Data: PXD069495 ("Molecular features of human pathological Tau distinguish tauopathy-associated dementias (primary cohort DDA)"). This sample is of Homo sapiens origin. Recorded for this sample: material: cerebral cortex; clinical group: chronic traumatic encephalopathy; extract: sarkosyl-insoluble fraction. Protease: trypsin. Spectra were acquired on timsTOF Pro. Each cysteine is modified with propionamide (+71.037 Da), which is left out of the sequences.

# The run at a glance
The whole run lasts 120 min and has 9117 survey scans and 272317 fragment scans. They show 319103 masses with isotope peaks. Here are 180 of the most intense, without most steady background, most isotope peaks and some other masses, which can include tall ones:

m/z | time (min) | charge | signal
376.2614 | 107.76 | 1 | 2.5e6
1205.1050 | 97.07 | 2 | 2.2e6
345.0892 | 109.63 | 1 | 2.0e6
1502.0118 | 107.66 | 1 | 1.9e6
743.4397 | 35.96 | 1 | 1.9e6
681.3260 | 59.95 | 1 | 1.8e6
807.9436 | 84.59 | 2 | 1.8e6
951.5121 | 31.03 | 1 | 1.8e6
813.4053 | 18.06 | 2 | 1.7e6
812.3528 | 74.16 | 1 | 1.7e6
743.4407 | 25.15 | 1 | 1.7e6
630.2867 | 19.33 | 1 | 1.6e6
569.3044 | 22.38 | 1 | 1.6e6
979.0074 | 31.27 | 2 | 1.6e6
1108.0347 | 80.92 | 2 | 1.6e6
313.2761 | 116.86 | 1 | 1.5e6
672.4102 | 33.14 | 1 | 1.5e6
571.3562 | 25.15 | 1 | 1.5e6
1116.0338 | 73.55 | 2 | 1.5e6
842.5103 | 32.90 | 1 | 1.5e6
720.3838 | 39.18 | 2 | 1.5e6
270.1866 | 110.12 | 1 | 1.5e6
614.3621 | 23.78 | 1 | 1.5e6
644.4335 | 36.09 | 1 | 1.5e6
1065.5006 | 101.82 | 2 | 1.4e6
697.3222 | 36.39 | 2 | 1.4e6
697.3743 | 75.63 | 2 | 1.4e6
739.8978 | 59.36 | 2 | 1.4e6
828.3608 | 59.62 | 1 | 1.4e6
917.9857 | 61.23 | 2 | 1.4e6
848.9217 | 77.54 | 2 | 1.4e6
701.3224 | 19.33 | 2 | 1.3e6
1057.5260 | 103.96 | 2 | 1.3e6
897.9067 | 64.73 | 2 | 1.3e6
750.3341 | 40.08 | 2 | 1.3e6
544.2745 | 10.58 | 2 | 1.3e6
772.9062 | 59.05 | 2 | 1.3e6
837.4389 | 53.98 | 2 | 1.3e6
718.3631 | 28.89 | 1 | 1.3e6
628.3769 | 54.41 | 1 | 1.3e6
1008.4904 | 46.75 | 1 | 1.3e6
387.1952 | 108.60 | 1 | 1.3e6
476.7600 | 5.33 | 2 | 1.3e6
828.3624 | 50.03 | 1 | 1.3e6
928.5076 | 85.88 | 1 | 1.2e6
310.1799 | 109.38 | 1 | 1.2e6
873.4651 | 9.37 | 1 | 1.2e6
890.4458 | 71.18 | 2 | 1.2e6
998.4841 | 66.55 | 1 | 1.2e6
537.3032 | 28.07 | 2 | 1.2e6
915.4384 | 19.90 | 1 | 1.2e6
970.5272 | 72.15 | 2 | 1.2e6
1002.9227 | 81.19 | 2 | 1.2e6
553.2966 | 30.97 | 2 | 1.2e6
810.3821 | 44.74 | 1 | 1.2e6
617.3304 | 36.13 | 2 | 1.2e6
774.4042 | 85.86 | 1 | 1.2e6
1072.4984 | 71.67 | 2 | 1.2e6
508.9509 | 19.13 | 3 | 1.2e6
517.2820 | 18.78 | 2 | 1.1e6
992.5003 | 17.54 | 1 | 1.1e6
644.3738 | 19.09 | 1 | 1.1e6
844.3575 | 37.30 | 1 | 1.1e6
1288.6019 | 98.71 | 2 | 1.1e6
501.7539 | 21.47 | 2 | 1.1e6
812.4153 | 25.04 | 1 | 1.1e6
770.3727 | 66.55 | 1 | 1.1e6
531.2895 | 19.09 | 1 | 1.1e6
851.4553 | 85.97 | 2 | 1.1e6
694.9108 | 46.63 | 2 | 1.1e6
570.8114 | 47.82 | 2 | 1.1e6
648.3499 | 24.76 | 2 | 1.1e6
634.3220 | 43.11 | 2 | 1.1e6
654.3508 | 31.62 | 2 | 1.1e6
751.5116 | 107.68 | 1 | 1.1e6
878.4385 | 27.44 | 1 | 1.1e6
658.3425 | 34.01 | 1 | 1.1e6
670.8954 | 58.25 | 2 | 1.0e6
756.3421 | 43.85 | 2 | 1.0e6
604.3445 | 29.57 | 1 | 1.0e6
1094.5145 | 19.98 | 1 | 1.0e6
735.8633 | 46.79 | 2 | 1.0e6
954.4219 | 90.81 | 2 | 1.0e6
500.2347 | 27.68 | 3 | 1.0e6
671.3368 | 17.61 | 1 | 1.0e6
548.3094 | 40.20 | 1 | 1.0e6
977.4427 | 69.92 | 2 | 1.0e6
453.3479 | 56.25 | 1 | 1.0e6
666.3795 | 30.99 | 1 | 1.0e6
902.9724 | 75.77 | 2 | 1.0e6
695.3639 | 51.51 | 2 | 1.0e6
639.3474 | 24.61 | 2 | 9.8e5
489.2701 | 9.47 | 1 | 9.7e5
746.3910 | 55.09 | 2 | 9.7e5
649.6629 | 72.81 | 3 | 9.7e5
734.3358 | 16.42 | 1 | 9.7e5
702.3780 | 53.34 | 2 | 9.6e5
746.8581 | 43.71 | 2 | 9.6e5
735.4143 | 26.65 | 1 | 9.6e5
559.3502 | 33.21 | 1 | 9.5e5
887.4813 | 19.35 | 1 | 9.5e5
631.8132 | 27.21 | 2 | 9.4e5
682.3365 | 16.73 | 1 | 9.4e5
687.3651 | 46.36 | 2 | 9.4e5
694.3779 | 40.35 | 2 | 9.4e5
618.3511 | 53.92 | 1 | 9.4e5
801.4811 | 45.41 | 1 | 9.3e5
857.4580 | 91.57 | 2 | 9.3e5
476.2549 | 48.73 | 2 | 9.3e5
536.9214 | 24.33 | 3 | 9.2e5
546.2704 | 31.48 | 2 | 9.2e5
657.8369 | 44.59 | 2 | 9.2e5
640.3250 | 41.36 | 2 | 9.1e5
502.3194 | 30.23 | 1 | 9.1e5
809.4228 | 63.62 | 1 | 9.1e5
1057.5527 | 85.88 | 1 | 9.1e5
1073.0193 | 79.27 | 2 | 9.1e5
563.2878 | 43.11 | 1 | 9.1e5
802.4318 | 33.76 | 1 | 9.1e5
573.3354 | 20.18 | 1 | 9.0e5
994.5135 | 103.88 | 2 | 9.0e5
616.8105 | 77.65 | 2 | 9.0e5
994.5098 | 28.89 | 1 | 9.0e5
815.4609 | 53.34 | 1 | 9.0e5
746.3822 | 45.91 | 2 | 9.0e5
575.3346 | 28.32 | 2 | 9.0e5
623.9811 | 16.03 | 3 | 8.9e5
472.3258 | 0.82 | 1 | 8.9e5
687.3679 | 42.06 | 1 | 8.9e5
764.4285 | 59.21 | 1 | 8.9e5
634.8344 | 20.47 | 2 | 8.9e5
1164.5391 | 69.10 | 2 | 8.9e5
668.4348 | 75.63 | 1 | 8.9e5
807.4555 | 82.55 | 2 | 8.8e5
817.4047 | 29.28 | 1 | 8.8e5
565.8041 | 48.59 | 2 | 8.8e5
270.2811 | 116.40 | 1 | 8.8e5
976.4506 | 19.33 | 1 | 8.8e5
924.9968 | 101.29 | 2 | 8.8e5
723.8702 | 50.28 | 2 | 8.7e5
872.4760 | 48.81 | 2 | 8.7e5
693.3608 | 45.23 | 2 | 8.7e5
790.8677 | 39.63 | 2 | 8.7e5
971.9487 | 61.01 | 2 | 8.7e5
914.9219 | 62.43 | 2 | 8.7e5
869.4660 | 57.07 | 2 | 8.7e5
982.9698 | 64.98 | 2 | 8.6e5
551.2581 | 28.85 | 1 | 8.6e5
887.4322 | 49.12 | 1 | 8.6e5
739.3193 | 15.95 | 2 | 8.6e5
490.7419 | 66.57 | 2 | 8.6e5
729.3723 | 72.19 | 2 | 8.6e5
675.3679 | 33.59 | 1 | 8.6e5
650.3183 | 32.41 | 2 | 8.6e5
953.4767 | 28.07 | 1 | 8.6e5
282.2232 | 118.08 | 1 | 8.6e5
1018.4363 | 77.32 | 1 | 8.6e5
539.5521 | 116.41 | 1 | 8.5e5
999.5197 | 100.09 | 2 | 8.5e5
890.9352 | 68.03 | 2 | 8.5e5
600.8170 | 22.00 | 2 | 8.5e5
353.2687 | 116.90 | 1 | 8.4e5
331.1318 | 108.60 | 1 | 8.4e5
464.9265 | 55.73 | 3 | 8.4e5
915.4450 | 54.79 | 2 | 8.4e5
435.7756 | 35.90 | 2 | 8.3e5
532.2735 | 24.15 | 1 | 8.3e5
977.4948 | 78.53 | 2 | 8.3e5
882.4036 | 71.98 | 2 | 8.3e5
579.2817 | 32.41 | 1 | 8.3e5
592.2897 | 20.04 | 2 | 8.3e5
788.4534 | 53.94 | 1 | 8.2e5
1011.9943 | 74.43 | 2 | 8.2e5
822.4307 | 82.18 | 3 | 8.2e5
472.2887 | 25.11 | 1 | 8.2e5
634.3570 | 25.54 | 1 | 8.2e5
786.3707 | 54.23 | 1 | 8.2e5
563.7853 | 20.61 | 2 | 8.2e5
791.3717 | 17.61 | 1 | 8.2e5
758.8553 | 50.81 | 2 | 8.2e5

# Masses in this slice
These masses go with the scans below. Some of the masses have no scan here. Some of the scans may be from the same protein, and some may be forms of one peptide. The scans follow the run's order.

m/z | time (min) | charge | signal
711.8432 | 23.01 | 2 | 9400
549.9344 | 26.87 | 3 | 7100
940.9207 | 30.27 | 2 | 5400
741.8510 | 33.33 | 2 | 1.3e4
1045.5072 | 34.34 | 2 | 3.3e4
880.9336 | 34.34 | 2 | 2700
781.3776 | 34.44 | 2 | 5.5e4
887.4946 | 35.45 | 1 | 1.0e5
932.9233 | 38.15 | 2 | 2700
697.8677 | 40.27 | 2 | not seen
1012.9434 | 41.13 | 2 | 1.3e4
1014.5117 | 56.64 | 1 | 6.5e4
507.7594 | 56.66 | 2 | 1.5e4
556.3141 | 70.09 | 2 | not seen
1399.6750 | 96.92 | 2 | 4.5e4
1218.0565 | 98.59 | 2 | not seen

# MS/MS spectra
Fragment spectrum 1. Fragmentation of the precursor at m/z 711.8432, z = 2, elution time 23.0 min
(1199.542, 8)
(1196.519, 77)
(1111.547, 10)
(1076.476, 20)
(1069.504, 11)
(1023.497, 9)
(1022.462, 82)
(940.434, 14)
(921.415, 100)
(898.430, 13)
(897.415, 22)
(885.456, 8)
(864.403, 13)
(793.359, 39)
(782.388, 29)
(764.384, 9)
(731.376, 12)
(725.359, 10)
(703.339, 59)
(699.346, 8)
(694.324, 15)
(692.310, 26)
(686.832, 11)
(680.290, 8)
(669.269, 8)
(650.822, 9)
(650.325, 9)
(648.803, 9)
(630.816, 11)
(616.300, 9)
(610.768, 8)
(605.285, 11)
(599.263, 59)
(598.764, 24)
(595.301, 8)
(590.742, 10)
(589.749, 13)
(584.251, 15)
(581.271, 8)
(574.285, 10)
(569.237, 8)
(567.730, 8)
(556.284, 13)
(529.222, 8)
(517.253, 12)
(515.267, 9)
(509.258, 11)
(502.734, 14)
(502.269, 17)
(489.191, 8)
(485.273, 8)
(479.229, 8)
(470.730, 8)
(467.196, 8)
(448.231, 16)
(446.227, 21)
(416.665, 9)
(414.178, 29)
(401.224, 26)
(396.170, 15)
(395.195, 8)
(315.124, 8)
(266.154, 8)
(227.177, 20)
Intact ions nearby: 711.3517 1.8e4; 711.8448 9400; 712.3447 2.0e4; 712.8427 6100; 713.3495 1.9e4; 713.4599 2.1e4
Assignment: IICTGATSEEEAK
Match probability: 99%
Protein: TATA box-binding protein-like 1 (TBPL1, P62380)
Matched peaks: 921.415: y(9) | 1022.462: y(10) | 1196.519: y(11) | 703.339: prec-NH3^2 | 793.359: y(7) | 692.310: y(6) | 401.224: b(3) | 598.764: y(11)^2 | 1076.476: b(10) | 227.177: b(2) | 502.269: b(4) | 502.734: y(10)-H2O^2 | 589.749: y(11)-H2O^2 | 864.403: y(8) | 731.376: b(7) | 605.285: y(5)

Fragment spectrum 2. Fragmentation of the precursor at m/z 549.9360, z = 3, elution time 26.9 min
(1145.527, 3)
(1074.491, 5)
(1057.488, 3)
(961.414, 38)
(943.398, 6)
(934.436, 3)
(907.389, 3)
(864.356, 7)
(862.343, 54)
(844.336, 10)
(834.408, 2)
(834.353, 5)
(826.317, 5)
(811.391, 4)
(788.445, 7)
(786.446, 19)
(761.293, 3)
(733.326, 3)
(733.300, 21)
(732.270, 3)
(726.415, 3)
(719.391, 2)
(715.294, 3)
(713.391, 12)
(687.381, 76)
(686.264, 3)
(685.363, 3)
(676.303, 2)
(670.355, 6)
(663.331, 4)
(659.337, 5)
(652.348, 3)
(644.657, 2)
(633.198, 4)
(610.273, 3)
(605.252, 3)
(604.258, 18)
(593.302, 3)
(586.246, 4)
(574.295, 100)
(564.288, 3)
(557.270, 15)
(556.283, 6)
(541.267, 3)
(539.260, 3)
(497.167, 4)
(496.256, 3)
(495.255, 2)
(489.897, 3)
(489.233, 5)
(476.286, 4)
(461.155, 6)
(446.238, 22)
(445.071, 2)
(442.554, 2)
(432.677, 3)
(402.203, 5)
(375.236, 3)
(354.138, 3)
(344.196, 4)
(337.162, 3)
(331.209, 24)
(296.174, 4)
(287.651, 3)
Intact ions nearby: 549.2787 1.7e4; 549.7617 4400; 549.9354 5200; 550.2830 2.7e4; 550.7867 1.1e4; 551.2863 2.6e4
Assignment: TKGDSDEEVIQDGVR
Match probability: 99%
Protein: Iron-sulfur cluster assembly 1 homolog, mitochondrial (ISCA1, Q9BUE6)
Matched peaks: 574.295: y(5) | 687.381: y(6) | 862.343: b(8) | 961.414: b(9) | 331.209: y(3) | 446.238: y(4) | 733.300: b(7) | 786.446: y(7) | 604.258: b(6) | 557.270: y(5)-NH3 | 844.336: b(8)-H2O | 556.283: y(5)-H2O | 943.398: b(9)-H2O | 461.155: int SDEE | 670.355: y(6)-NH3 | 489.233: b(5) | 402.203: b(4) | 1074.491: b(10) | 834.353: a(8) | 344.196: y(6)^2 | 586.246: b(6)-H2O | 715.294: b(7)-H2O | 287.651: y(5)^2

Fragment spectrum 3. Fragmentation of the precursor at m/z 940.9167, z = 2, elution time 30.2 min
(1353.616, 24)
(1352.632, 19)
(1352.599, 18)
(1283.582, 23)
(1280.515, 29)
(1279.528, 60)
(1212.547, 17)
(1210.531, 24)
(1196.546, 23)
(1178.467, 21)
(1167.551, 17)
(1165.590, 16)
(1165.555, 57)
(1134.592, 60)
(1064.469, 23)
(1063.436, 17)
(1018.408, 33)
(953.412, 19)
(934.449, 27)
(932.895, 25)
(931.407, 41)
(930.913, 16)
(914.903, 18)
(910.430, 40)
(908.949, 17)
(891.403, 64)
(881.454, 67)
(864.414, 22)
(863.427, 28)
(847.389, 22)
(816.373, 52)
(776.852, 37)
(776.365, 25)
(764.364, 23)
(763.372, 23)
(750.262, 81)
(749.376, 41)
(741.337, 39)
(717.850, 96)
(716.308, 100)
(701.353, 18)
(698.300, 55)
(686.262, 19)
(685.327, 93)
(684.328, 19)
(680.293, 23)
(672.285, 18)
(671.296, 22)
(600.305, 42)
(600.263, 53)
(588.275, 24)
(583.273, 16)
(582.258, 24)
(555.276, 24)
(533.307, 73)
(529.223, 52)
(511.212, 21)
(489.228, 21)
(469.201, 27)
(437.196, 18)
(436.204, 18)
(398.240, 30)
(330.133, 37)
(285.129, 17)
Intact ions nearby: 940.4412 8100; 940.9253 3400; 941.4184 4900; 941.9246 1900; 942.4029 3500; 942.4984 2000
Assignment: EAEAQAAM(ox)EANSEGSLTR
Match probability: 90%
Protein: Complexin-1 (CPLX1, O14810)
Matched peaks: 533.307: y(5) | 600.263: b(6) | 529.223: b(5) | 749.376: y(7) | 330.133: b(3) | 1018.408: b(10) | 863.427: y(8) | 934.449: y(9) | 776.365: y(15)^2 | 582.258: b(6)-H2O | 1210.531: y(11) | 671.296: b(7) | 511.212: b(5)-H2O | 1352.599: y(13)

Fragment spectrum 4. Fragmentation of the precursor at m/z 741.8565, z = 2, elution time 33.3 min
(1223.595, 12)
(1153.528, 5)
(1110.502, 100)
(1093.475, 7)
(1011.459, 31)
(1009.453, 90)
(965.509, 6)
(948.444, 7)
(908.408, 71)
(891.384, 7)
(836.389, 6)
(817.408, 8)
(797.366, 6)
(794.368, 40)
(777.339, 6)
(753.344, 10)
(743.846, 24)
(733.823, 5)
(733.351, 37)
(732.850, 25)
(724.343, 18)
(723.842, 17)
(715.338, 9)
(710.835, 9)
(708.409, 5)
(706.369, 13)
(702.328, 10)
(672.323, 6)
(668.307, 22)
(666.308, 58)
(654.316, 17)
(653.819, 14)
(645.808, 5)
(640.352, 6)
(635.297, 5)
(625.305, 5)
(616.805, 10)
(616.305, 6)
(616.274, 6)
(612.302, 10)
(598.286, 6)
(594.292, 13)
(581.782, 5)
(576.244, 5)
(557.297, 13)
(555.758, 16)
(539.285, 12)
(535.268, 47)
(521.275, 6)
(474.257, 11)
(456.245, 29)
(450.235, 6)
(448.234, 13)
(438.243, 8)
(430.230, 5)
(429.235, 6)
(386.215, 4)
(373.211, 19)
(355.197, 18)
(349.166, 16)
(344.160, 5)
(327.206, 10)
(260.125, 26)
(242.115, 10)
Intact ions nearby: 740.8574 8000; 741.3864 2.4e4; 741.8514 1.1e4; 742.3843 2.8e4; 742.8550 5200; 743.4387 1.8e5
Assignment: TGTLTTNQMSVCR
Match probability: 99%
Protein: Sarcoplasmic/endoplasmic reticulum calcium ATPase 2 (ATP2A2, P16615) (or a close relative)
Matched peaks: 1110.502: y(9) | 1009.453: y(8) | 908.408: y(7) | 666.308: y(5) | 535.268: y(4) | 794.368: y(6) | 733.351: prec-NH3^2 | 456.245: b(5)-H2O | 260.125: b(3) | 732.850: prec-H2O^2 | 373.211: b(4) | 355.197: b(4)-H2O | 654.316: y(11)-NH3^2 | 349.166: y(2) | 555.758: y(9)^2 | 653.819: y(11)-H2O^2 | 557.297: b(6)-H2O | 448.234: y(3) | 1223.595: y(10) | 474.257: b(5) | 242.115: b(3)-H2O | 612.302: y(10)^2 | 817.408: b(8) | 948.444: b(9) | 1093.475: y(9)-NH3 | 891.384: y(7)-NH3 | 777.339: y(6)-NH3 | 672.323: b(7)-NH3 | 344.160: int TNQ | 430.230: int LTTN

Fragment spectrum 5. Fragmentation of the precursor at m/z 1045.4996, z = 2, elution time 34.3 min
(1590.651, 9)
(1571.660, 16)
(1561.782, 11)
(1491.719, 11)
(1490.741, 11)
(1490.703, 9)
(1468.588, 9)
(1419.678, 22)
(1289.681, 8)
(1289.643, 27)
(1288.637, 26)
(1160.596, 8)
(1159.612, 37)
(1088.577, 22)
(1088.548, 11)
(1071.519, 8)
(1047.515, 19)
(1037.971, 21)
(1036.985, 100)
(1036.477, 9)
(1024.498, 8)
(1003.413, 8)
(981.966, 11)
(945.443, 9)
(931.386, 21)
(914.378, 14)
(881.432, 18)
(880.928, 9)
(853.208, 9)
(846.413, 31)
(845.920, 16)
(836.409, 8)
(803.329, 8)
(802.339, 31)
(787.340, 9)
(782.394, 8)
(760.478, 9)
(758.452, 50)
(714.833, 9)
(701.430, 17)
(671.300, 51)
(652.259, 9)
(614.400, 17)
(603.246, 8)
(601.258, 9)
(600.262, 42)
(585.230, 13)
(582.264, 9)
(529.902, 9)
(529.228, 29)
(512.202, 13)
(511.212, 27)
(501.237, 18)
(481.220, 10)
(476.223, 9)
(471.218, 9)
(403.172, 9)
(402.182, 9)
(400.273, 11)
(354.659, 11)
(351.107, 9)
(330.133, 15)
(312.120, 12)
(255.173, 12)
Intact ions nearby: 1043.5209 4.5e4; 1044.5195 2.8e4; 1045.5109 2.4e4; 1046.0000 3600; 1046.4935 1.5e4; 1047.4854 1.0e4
Against scan 3, the neutral mass is about 209.17 Da heavier. The peaks in common include scan 3's b(3), b(5), b(6) and b(7). Shifted by that mass, divided by the ion's charge: that scan's y(11) to 1419.678 (y(13) here), y(13) to 1561.782 (y(15) here), y(15)^2 to 880.928 (y(17)^2 here).
Assignment: EAEAQAAMEANSEGSLTRPK
Match probability: 99%
Protein: Complexin-1 (CPLX1, O14810)
Matched peaks: 1036.985: prec-NH3^2 | 671.300: b(7) | 758.452: y(7) | 600.262: b(6) | 1159.612: y(11) | 802.339: b(8) | 529.228: b(5) | 1289.643: y(12) M+1 | 511.212: b(5)-H2O | 1288.637: y(12) | 1419.678: y(13) | 1088.577: y(10) | 931.386: b(9) | 881.432: y(17)^2 M+1 | 701.430: y(6) | 614.400: y(5) | 1571.660: b(16)-H2O | 330.133: b(3) | 512.202: b(5)-NH3 | 312.120: b(3)-H2O | 1490.741: y(14) | 400.273: y(3) | 1561.782: y(15) | 880.928: y(17)^2 | 402.182: int QAAM | 1036.477: prec-H2O^2 | 945.443: y(18)^2 | 836.409: y(16)-H2O^2

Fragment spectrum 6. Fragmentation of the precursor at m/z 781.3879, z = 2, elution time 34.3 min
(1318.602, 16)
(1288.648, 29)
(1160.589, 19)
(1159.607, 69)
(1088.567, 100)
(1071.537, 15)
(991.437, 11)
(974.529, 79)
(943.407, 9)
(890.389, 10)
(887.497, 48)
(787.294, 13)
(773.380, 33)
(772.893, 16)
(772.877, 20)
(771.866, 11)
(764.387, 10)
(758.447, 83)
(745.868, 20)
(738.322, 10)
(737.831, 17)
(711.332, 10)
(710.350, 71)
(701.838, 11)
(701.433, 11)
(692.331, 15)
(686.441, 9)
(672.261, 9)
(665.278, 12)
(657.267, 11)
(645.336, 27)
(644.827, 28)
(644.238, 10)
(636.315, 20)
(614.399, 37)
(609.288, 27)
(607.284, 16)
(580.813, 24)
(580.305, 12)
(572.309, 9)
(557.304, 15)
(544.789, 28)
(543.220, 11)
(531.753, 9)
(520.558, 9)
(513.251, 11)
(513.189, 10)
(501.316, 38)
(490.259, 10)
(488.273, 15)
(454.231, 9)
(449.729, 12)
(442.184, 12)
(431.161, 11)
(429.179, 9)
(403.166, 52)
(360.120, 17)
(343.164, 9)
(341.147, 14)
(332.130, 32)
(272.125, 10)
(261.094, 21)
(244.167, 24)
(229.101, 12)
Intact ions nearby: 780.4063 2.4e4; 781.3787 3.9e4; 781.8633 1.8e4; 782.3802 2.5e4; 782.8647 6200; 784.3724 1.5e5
Compared with scan 5, the neutral mass is about 528.22 Da lighter. Shared peaks include scan 5's y(5), y(6), y(7), y(10), y(11) and y(12). Shifted by that mass: scan 5's b(9) to 403.166 (b(4) here).
Assignment: AAMEANSEGSLTRPK
Match probability: 99%
Protein: Complexin-1 (CPLX1, O14810)
Matched peaks: 1088.567: y(10) | 758.447: y(7) | 974.529: y(9) | 710.350: y(13)^2 | 1159.607: y(11) | 403.166: b(4) | 887.497: y(8) | 501.316: y(4) | 614.399: y(5) | 773.380: prec-NH3^2 M+1 | 332.130: int AME | 1288.648: y(12) | 544.789: y(10)^2 | 644.827: y(12)^2 | 244.167: y(2) | 745.868: y(14)^2 | 636.315: y(12)-NH3^2 | 772.877: prec-NH3^2 | 1318.602: b(13) | 1071.537: y(10)-NH3 | 787.294: b(8)-NH3 | 580.305: y(11)^2 | 701.838: y(13)-NH3^2 | 657.267: b(7)-H2O | 701.433: y(6)

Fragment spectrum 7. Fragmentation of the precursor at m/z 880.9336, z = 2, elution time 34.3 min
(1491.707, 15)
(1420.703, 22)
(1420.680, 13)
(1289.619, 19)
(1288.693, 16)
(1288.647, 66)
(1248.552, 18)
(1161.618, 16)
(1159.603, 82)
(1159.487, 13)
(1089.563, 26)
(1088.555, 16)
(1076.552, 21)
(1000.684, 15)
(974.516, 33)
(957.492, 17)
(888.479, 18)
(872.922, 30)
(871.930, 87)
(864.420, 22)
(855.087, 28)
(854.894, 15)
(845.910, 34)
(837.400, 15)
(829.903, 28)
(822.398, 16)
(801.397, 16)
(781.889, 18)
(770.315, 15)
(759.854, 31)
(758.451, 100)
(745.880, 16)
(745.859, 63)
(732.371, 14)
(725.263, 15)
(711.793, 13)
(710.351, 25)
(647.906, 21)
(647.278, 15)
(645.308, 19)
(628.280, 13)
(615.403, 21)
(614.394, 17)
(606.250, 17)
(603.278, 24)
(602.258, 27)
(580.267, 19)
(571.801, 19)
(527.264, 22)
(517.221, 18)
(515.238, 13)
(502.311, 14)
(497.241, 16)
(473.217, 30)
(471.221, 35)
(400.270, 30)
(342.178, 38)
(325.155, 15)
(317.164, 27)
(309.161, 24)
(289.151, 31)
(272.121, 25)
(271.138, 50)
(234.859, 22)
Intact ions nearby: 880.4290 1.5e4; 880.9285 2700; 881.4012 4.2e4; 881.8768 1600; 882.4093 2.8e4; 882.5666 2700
Compared with scan 6, this peptide measures about 199.09 Da heavier. Shared peaks include that scan's y(5), y(7), y(9), y(10), y(11), y(12), y(13)^2 and y(14)^2. Shifted by that mass: scan 6's b(4) to 602.258 (b(6) here).
Assignment: AQAAMEANSEGSLTRPK
Match probability: 99%
Protein: Complexin-1 (CPLX1, O14810)
Matched peaks: 758.451: y(7) | 871.930: prec-H2O^2 | 1159.603: y(11) | 1288.647: y(12) | 745.859: y(14)^2 | 271.138: b(3) | 342.178: b(4) | 974.516: y(9) | 473.217: b(5) | 400.270: y(3) | 602.258: b(6) | 710.351: y(13)^2 | 571.801: y(11)-NH3^2 | 614.394: y(5) | 957.492: y(9)-NH3 | 1088.555: y(10) | 325.155: b(4)-NH3 | 770.315: b(8)-NH3

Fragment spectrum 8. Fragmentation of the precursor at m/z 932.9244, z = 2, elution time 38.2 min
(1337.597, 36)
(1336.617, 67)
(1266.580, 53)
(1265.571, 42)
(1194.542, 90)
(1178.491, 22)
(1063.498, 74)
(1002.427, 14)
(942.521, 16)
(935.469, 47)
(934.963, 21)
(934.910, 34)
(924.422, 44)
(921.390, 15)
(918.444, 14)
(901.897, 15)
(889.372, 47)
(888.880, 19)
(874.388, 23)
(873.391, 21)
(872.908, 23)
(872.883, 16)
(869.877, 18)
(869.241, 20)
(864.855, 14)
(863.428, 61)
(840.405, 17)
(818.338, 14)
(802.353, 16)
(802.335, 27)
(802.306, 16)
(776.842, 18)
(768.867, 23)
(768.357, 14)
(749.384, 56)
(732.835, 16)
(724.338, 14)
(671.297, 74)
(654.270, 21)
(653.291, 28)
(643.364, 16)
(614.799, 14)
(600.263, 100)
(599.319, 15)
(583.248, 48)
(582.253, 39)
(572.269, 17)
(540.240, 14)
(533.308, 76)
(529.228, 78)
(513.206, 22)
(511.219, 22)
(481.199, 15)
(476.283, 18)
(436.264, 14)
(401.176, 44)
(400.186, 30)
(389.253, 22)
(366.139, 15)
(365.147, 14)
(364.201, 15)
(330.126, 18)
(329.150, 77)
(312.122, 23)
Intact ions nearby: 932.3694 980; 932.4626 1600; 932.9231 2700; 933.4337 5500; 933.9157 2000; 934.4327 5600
Relative to scan 3, the neutral mass is about 15.98 Da lighter. Shared peaks include that scan's b(3), b(5), b(6), b(7), y(5), y(7) and y(8). Moved by the same mass, divided by the ion's charge: that scan's b(10) to 1002.427, y(11) to 1194.542, y(13) to 1336.617, y(15)^2 to 768.357.
Assignment: EAEAQAAMEANSEGSLTR
Match probability: 99%
Protein: Complexin-1 (CPLX1, O14810)
Matched peaks: 600.263: b(6) | 1194.542: y(11) | 529.228: b(5) | 533.308: y(5) | 671.297: b(7) | 1063.498: y(10) | 1336.617: y(13) | 863.428: y(8) | 749.384: y(7) | 1266.580: y(12) M+1 | 924.422: prec-NH3^2 | 1265.571: y(12) | 582.253: b(6)-H2O | 653.291: b(7)-H2O | 802.335: b(8) | 312.122: b(3)-H2O | 389.253: y(3) | 511.219: b(5)-H2O | 654.270: b(7)-NH3 | 476.283: y(4) | 330.126: b(3) | 572.269: a(6) | 732.835: y(14)^2 | 1002.427: b(10) | 724.338: y(14)-NH3^2 | 768.357: y(15)^2

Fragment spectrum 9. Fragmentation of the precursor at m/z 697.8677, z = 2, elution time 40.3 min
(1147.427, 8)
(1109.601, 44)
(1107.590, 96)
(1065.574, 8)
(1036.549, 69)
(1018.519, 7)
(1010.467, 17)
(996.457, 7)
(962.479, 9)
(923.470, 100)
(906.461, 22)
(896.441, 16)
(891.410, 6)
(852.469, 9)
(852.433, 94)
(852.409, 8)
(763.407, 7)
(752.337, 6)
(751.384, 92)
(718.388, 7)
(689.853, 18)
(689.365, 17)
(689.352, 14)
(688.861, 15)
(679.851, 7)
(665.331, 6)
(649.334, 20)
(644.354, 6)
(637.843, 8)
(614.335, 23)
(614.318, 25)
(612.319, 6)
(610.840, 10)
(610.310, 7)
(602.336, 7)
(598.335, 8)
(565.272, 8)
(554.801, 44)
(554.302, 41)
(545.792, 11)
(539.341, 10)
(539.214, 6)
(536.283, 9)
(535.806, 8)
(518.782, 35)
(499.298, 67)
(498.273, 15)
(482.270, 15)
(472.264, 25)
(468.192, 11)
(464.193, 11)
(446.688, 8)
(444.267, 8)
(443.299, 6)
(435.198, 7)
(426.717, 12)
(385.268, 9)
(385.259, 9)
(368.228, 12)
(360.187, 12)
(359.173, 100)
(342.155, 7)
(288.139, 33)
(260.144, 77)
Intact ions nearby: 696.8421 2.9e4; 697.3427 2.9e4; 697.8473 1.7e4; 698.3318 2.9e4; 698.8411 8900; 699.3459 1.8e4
Assignment: CLALATHDNPLR
Match probability: 99%
Protein: Sarcoplasmic/endoplasmic reticulum calcium ATPase 2 (ATP2A2, P16615)
Matched peaks: 359.173: b(3) | 923.470: y(8) | 1107.590: y(10) | 852.433: y(7) | 751.384: y(6) | 260.144: a(2) | 1036.549: y(9) | 499.298: y(4) | 554.801: y(10)^2 M+1 | 554.302: y(10)^2 | 518.782: y(9)^2 | 288.139: b(2) | 472.264: b(4) | 614.318: y(5) | 906.461: y(8)-NH3 | 689.853: prec-NH3^2 M+1 | 1010.467: b(9) | 689.365: prec-H2O^2 M+1 | 896.441: b(8) | 688.861: prec-H2O^2 | 482.270: y(4)-NH3 | 689.352: prec-NH3^2 | 368.228: y(3)-NH3 | 426.717: y(7)^2 | 545.792: y(10)-NH3^2 | 610.840: y(11)^2 | 385.259: y(3) | 444.267: a(4) | 602.336: y(11)-NH3^2 | 763.407: b(7)-H2O | 644.354: b(6)

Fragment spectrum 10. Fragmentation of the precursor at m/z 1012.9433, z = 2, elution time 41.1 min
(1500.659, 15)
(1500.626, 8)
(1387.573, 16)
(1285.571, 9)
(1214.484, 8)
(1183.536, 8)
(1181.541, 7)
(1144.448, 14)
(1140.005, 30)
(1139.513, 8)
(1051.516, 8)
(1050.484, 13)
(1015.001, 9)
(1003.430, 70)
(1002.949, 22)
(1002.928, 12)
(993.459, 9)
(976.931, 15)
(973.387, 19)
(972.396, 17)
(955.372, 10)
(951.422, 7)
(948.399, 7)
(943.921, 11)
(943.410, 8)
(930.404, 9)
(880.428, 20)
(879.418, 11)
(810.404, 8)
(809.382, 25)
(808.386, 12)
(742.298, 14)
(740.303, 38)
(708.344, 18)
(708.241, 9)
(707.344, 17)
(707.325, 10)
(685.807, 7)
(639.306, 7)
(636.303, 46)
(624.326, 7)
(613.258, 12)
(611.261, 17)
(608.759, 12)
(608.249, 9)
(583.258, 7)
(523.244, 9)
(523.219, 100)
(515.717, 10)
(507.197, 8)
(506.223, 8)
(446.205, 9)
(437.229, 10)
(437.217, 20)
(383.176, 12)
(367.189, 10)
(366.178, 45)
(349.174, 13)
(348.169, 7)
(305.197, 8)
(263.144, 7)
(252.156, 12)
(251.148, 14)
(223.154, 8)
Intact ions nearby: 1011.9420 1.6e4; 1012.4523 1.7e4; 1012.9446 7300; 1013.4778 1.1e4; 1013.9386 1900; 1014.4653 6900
Assignment: no confident match
Some peaks fit a peptide that may have been co-isolated: HLDACETMGNATAICSDK (2+), giving 251.148: b(2) | 349.174: y(3) | 366.178: b(3) | 437.217: b(4) | 523.219: y(4) | 611.261: b(5) | 636.303: y(5) | 707.344: y(6) | 740.303: b(6) | 808.386: y(7) | 879.418: y(8) | 972.396: b(8) | 1050.484: y(10)

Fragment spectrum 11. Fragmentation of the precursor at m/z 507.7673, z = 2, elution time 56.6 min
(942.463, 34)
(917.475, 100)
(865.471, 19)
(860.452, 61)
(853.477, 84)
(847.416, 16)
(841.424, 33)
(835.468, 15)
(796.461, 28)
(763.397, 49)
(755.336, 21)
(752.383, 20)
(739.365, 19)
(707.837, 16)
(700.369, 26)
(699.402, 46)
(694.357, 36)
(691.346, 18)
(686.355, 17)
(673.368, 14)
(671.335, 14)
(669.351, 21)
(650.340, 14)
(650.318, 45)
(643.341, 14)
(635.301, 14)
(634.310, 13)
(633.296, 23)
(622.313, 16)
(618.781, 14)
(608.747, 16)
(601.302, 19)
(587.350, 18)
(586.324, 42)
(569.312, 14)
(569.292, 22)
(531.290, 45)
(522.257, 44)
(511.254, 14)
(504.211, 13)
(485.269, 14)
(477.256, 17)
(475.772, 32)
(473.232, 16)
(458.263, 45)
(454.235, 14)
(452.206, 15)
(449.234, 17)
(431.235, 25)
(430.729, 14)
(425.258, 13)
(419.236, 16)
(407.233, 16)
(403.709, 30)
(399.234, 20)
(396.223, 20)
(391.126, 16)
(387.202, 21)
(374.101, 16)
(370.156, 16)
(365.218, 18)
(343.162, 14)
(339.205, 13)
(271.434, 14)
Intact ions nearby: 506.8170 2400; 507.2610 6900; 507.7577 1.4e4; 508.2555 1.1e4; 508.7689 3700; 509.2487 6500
Assignment: PGPLQDM(ox)LK
Match probability: 99%
Protein: Complexin-1 (CPLX1, O14810)
Matched peaks: 917.475: y(8) | 853.477: y(8)-CH4SO | 860.452: y(7) | 763.397: y(6) | 699.402: y(6)-CH4SO | 458.263: y(4)-CH4SO | 650.318: y(5) | 522.257: y(4) | 633.296: y(5)-NH3 | 755.336: b(7) | 396.223: int GPLQ | 365.218: b(4) | 407.233: y(3) | 391.126: int QDM(ox) | 430.729: y(7)^2 | 504.211: int LQDM(ox)

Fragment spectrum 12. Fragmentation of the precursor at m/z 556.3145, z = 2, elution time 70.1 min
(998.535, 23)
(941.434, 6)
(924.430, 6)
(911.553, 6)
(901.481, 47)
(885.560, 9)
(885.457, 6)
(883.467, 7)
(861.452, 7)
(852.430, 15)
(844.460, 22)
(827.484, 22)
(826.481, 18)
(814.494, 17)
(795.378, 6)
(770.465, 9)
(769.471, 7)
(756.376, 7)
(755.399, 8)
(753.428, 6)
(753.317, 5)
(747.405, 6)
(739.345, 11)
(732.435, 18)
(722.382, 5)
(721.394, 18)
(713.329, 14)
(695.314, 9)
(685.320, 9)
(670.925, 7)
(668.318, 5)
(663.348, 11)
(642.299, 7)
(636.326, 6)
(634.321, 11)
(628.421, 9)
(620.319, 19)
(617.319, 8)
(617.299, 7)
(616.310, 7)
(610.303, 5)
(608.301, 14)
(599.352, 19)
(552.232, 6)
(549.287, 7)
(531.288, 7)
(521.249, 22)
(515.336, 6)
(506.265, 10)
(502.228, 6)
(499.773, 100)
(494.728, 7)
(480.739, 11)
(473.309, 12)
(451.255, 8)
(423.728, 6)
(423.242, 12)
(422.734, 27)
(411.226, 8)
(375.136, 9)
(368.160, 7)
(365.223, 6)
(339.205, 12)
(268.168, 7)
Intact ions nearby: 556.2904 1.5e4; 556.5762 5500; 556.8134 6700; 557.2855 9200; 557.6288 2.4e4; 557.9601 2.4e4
Assignment: LPGPLQDMLK
Match probability: 99%
Protein: Complexin-1 (CPLX1, O14810)
Matched peaks: 499.773: y(9)^2 | 901.481: y(8) | 422.734: y(7)^2 | 998.535: y(9) | 844.460: y(7) | 721.394: b(7) | 852.430: b(8) | 608.301: int PGPLQD | 339.205: int PLQ | 634.321: y(5) | 506.265: y(4) | 375.136: int QDM | 883.467: y(8)-H2O | 617.299: y(5)-NH3 | 268.168: b(3) | 616.310: y(5)-H2O | 365.223: b(4) | 747.405: y(6)

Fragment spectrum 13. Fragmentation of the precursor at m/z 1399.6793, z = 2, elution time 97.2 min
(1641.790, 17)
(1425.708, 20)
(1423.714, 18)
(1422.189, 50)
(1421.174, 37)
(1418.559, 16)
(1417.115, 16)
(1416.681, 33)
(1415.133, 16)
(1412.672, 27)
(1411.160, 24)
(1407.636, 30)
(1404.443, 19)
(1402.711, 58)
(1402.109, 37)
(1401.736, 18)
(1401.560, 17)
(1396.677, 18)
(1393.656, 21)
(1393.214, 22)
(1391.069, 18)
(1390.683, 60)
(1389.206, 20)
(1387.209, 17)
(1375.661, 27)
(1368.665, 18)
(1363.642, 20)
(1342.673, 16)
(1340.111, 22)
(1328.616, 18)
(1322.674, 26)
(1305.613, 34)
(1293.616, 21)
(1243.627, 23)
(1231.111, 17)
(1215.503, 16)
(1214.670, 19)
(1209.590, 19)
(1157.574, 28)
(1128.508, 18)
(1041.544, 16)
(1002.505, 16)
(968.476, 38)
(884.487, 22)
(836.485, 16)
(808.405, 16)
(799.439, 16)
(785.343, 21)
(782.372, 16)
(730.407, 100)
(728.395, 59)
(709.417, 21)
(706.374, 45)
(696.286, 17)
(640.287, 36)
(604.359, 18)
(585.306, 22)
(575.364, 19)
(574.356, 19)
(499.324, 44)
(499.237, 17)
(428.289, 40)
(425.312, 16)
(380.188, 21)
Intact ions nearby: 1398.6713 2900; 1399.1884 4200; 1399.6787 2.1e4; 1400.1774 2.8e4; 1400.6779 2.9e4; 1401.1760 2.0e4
Assignment: IVEFLQ(deam)SFDEITAM(ox)TGDGVNDAPALK
Match probability: 40%
Protein: Sarcoplasmic/endoplasmic reticulum calcium ATPase 2 (ATP2A2, P16615), if the peptide is right
Matched peaks: 1390.683: prec-H2O^2 | 728.395: y(7) | 499.324: y(5) | 428.289: y(4) | 1305.613: b(11)-NH3 | 1157.574: y(12) | 1375.661: y(14) | 1322.674: b(11) | 884.487: y(9) | 1293.616: y(24)^2 | 1209.590: b(10) | 1423.714: b(12) | 1641.790: b(14)

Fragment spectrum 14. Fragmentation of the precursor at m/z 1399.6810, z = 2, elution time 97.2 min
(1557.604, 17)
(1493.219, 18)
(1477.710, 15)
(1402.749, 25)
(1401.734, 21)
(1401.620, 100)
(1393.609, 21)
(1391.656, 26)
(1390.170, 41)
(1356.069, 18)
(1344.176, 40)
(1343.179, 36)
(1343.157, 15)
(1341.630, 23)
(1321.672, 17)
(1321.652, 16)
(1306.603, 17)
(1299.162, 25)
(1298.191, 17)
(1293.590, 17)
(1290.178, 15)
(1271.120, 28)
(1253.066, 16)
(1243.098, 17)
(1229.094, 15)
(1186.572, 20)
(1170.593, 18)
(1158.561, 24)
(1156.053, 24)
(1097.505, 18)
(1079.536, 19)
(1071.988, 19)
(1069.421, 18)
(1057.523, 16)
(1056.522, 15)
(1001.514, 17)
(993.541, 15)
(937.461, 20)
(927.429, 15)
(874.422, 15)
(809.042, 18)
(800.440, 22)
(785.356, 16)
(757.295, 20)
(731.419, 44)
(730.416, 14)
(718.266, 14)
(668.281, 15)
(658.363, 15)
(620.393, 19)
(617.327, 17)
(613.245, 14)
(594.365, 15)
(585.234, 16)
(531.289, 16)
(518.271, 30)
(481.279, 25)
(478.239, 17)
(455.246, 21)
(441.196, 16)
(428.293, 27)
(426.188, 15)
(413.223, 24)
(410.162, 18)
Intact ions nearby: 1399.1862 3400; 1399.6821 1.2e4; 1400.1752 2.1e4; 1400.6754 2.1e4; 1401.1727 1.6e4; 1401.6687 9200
Assignment: IVEFLQSFDEITAM(ox)TGDGVN(deam)DAPALK
Match probability: 65%
Protein: Sarcoplasmic/endoplasmic reticulum calcium ATPase 2 (ATP2A2, P16615), if the peptide is right
Matched peaks: 428.293: y(4) | 1158.561: y(12) | 1079.536: b(9) | 1321.672: b(11) | 1293.590: y(24)^2 | 1057.523: y(11) | 1229.094: y(23)^2 | 1477.710: y(15) | 1343.157: y(25)^2 | 730.416: b(6)

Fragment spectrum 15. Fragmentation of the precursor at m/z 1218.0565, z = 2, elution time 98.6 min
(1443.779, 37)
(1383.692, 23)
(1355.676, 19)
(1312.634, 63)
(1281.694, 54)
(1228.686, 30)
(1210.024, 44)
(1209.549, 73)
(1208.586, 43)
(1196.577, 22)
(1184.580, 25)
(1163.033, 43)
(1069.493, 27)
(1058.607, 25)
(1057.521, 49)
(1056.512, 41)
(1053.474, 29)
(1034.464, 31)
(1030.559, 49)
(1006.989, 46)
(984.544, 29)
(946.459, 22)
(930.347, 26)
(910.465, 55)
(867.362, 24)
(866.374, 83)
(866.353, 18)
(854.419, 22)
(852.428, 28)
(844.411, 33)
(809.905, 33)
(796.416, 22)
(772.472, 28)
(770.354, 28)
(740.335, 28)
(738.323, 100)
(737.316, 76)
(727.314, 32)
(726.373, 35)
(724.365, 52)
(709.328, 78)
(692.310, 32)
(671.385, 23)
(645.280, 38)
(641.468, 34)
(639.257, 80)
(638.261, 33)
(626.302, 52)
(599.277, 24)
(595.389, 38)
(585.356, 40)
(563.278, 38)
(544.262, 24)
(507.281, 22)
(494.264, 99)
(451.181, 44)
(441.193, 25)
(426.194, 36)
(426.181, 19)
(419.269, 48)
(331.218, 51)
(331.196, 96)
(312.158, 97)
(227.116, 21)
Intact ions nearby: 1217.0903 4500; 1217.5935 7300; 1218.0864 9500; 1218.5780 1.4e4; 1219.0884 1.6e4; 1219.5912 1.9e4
Assignment: (pyro)-QWQPDVEWAQQFGGAVMYPSK
Match probability: 99%
Protein: NADH dehydrogenase [ubiquinone] iron-sulfur protein 2, mitochondrial (NDUFS2, O75306)
Matched peaks: 494.264: y(4) | 312.158: int PDV | 331.196: y(3) | 866.374: b(7) | 709.328: a(6) | 737.316: b(6) | 1209.549: prec-NH3^2 | 1312.634: y(12) | 724.365: y(6) | 1057.521: y(10) M+1 | 1056.512: y(10) | 638.261: b(5) | 852.428: y(8) | 1069.493: y(19)^2 | 1184.580: y(11) | 1383.692: y(13) | 426.181: b(3)

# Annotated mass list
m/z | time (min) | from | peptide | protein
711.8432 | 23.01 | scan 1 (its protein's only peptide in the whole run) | IICTGATSEEEAK | TBPL1 (rests on one peptide)
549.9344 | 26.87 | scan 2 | TKGDSDEEVIQDGVR | ISCA1
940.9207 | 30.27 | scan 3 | EAEAQAAM(ox)EANSEGSLTR | CPLX1
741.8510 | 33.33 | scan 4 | TGTLTTNQMSVCR | ATP2A2 (or a close relative)
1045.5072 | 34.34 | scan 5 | EAEAQAAMEANSEGSLTRPK | CPLX1
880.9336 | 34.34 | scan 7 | AQAAMEANSEGSLTRPK | CPLX1
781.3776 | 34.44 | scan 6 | AAMEANSEGSLTRPK | CPLX1
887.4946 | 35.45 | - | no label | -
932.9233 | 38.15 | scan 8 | EAEAQAAMEANSEGSLTR | CPLX1
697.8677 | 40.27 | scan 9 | CLALATHDNPLR | ATP2A2
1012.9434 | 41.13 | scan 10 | no label | -
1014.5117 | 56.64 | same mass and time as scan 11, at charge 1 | PGPLQDM(ox)LK | CPLX1
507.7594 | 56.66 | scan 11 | PGPLQDM(ox)LK | CPLX1
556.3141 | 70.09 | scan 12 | LPGPLQDMLK | CPLX1
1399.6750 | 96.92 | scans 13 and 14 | IVEFLQSFDEITAM(ox)TGDGVN(deam)DAPALK (uncertain) | ATP2A2, if the peptide is right
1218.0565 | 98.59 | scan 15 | (pyro)-QWQPDVEWAQQFGGAVMYPSK | NDUFS2

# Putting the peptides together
- Scans 3, 5, 6, 7, 8, 11 and 12: 6 peptides of Complexin-1 (CPLX1, O14810). These scans cover residues 79-98 and 124-133 of its 134 residues.
- Scans 4 and 9: 2 peptides of Sarcoplasmic/endoplasmic reticulum calcium ATPase 2 (ATP2A2, P16615). These scans cover residues 353-365 and 560-571 of its 1042 residues. 1 of the peptides could also come from a close relative. Scans 13 and 14 may belong here too.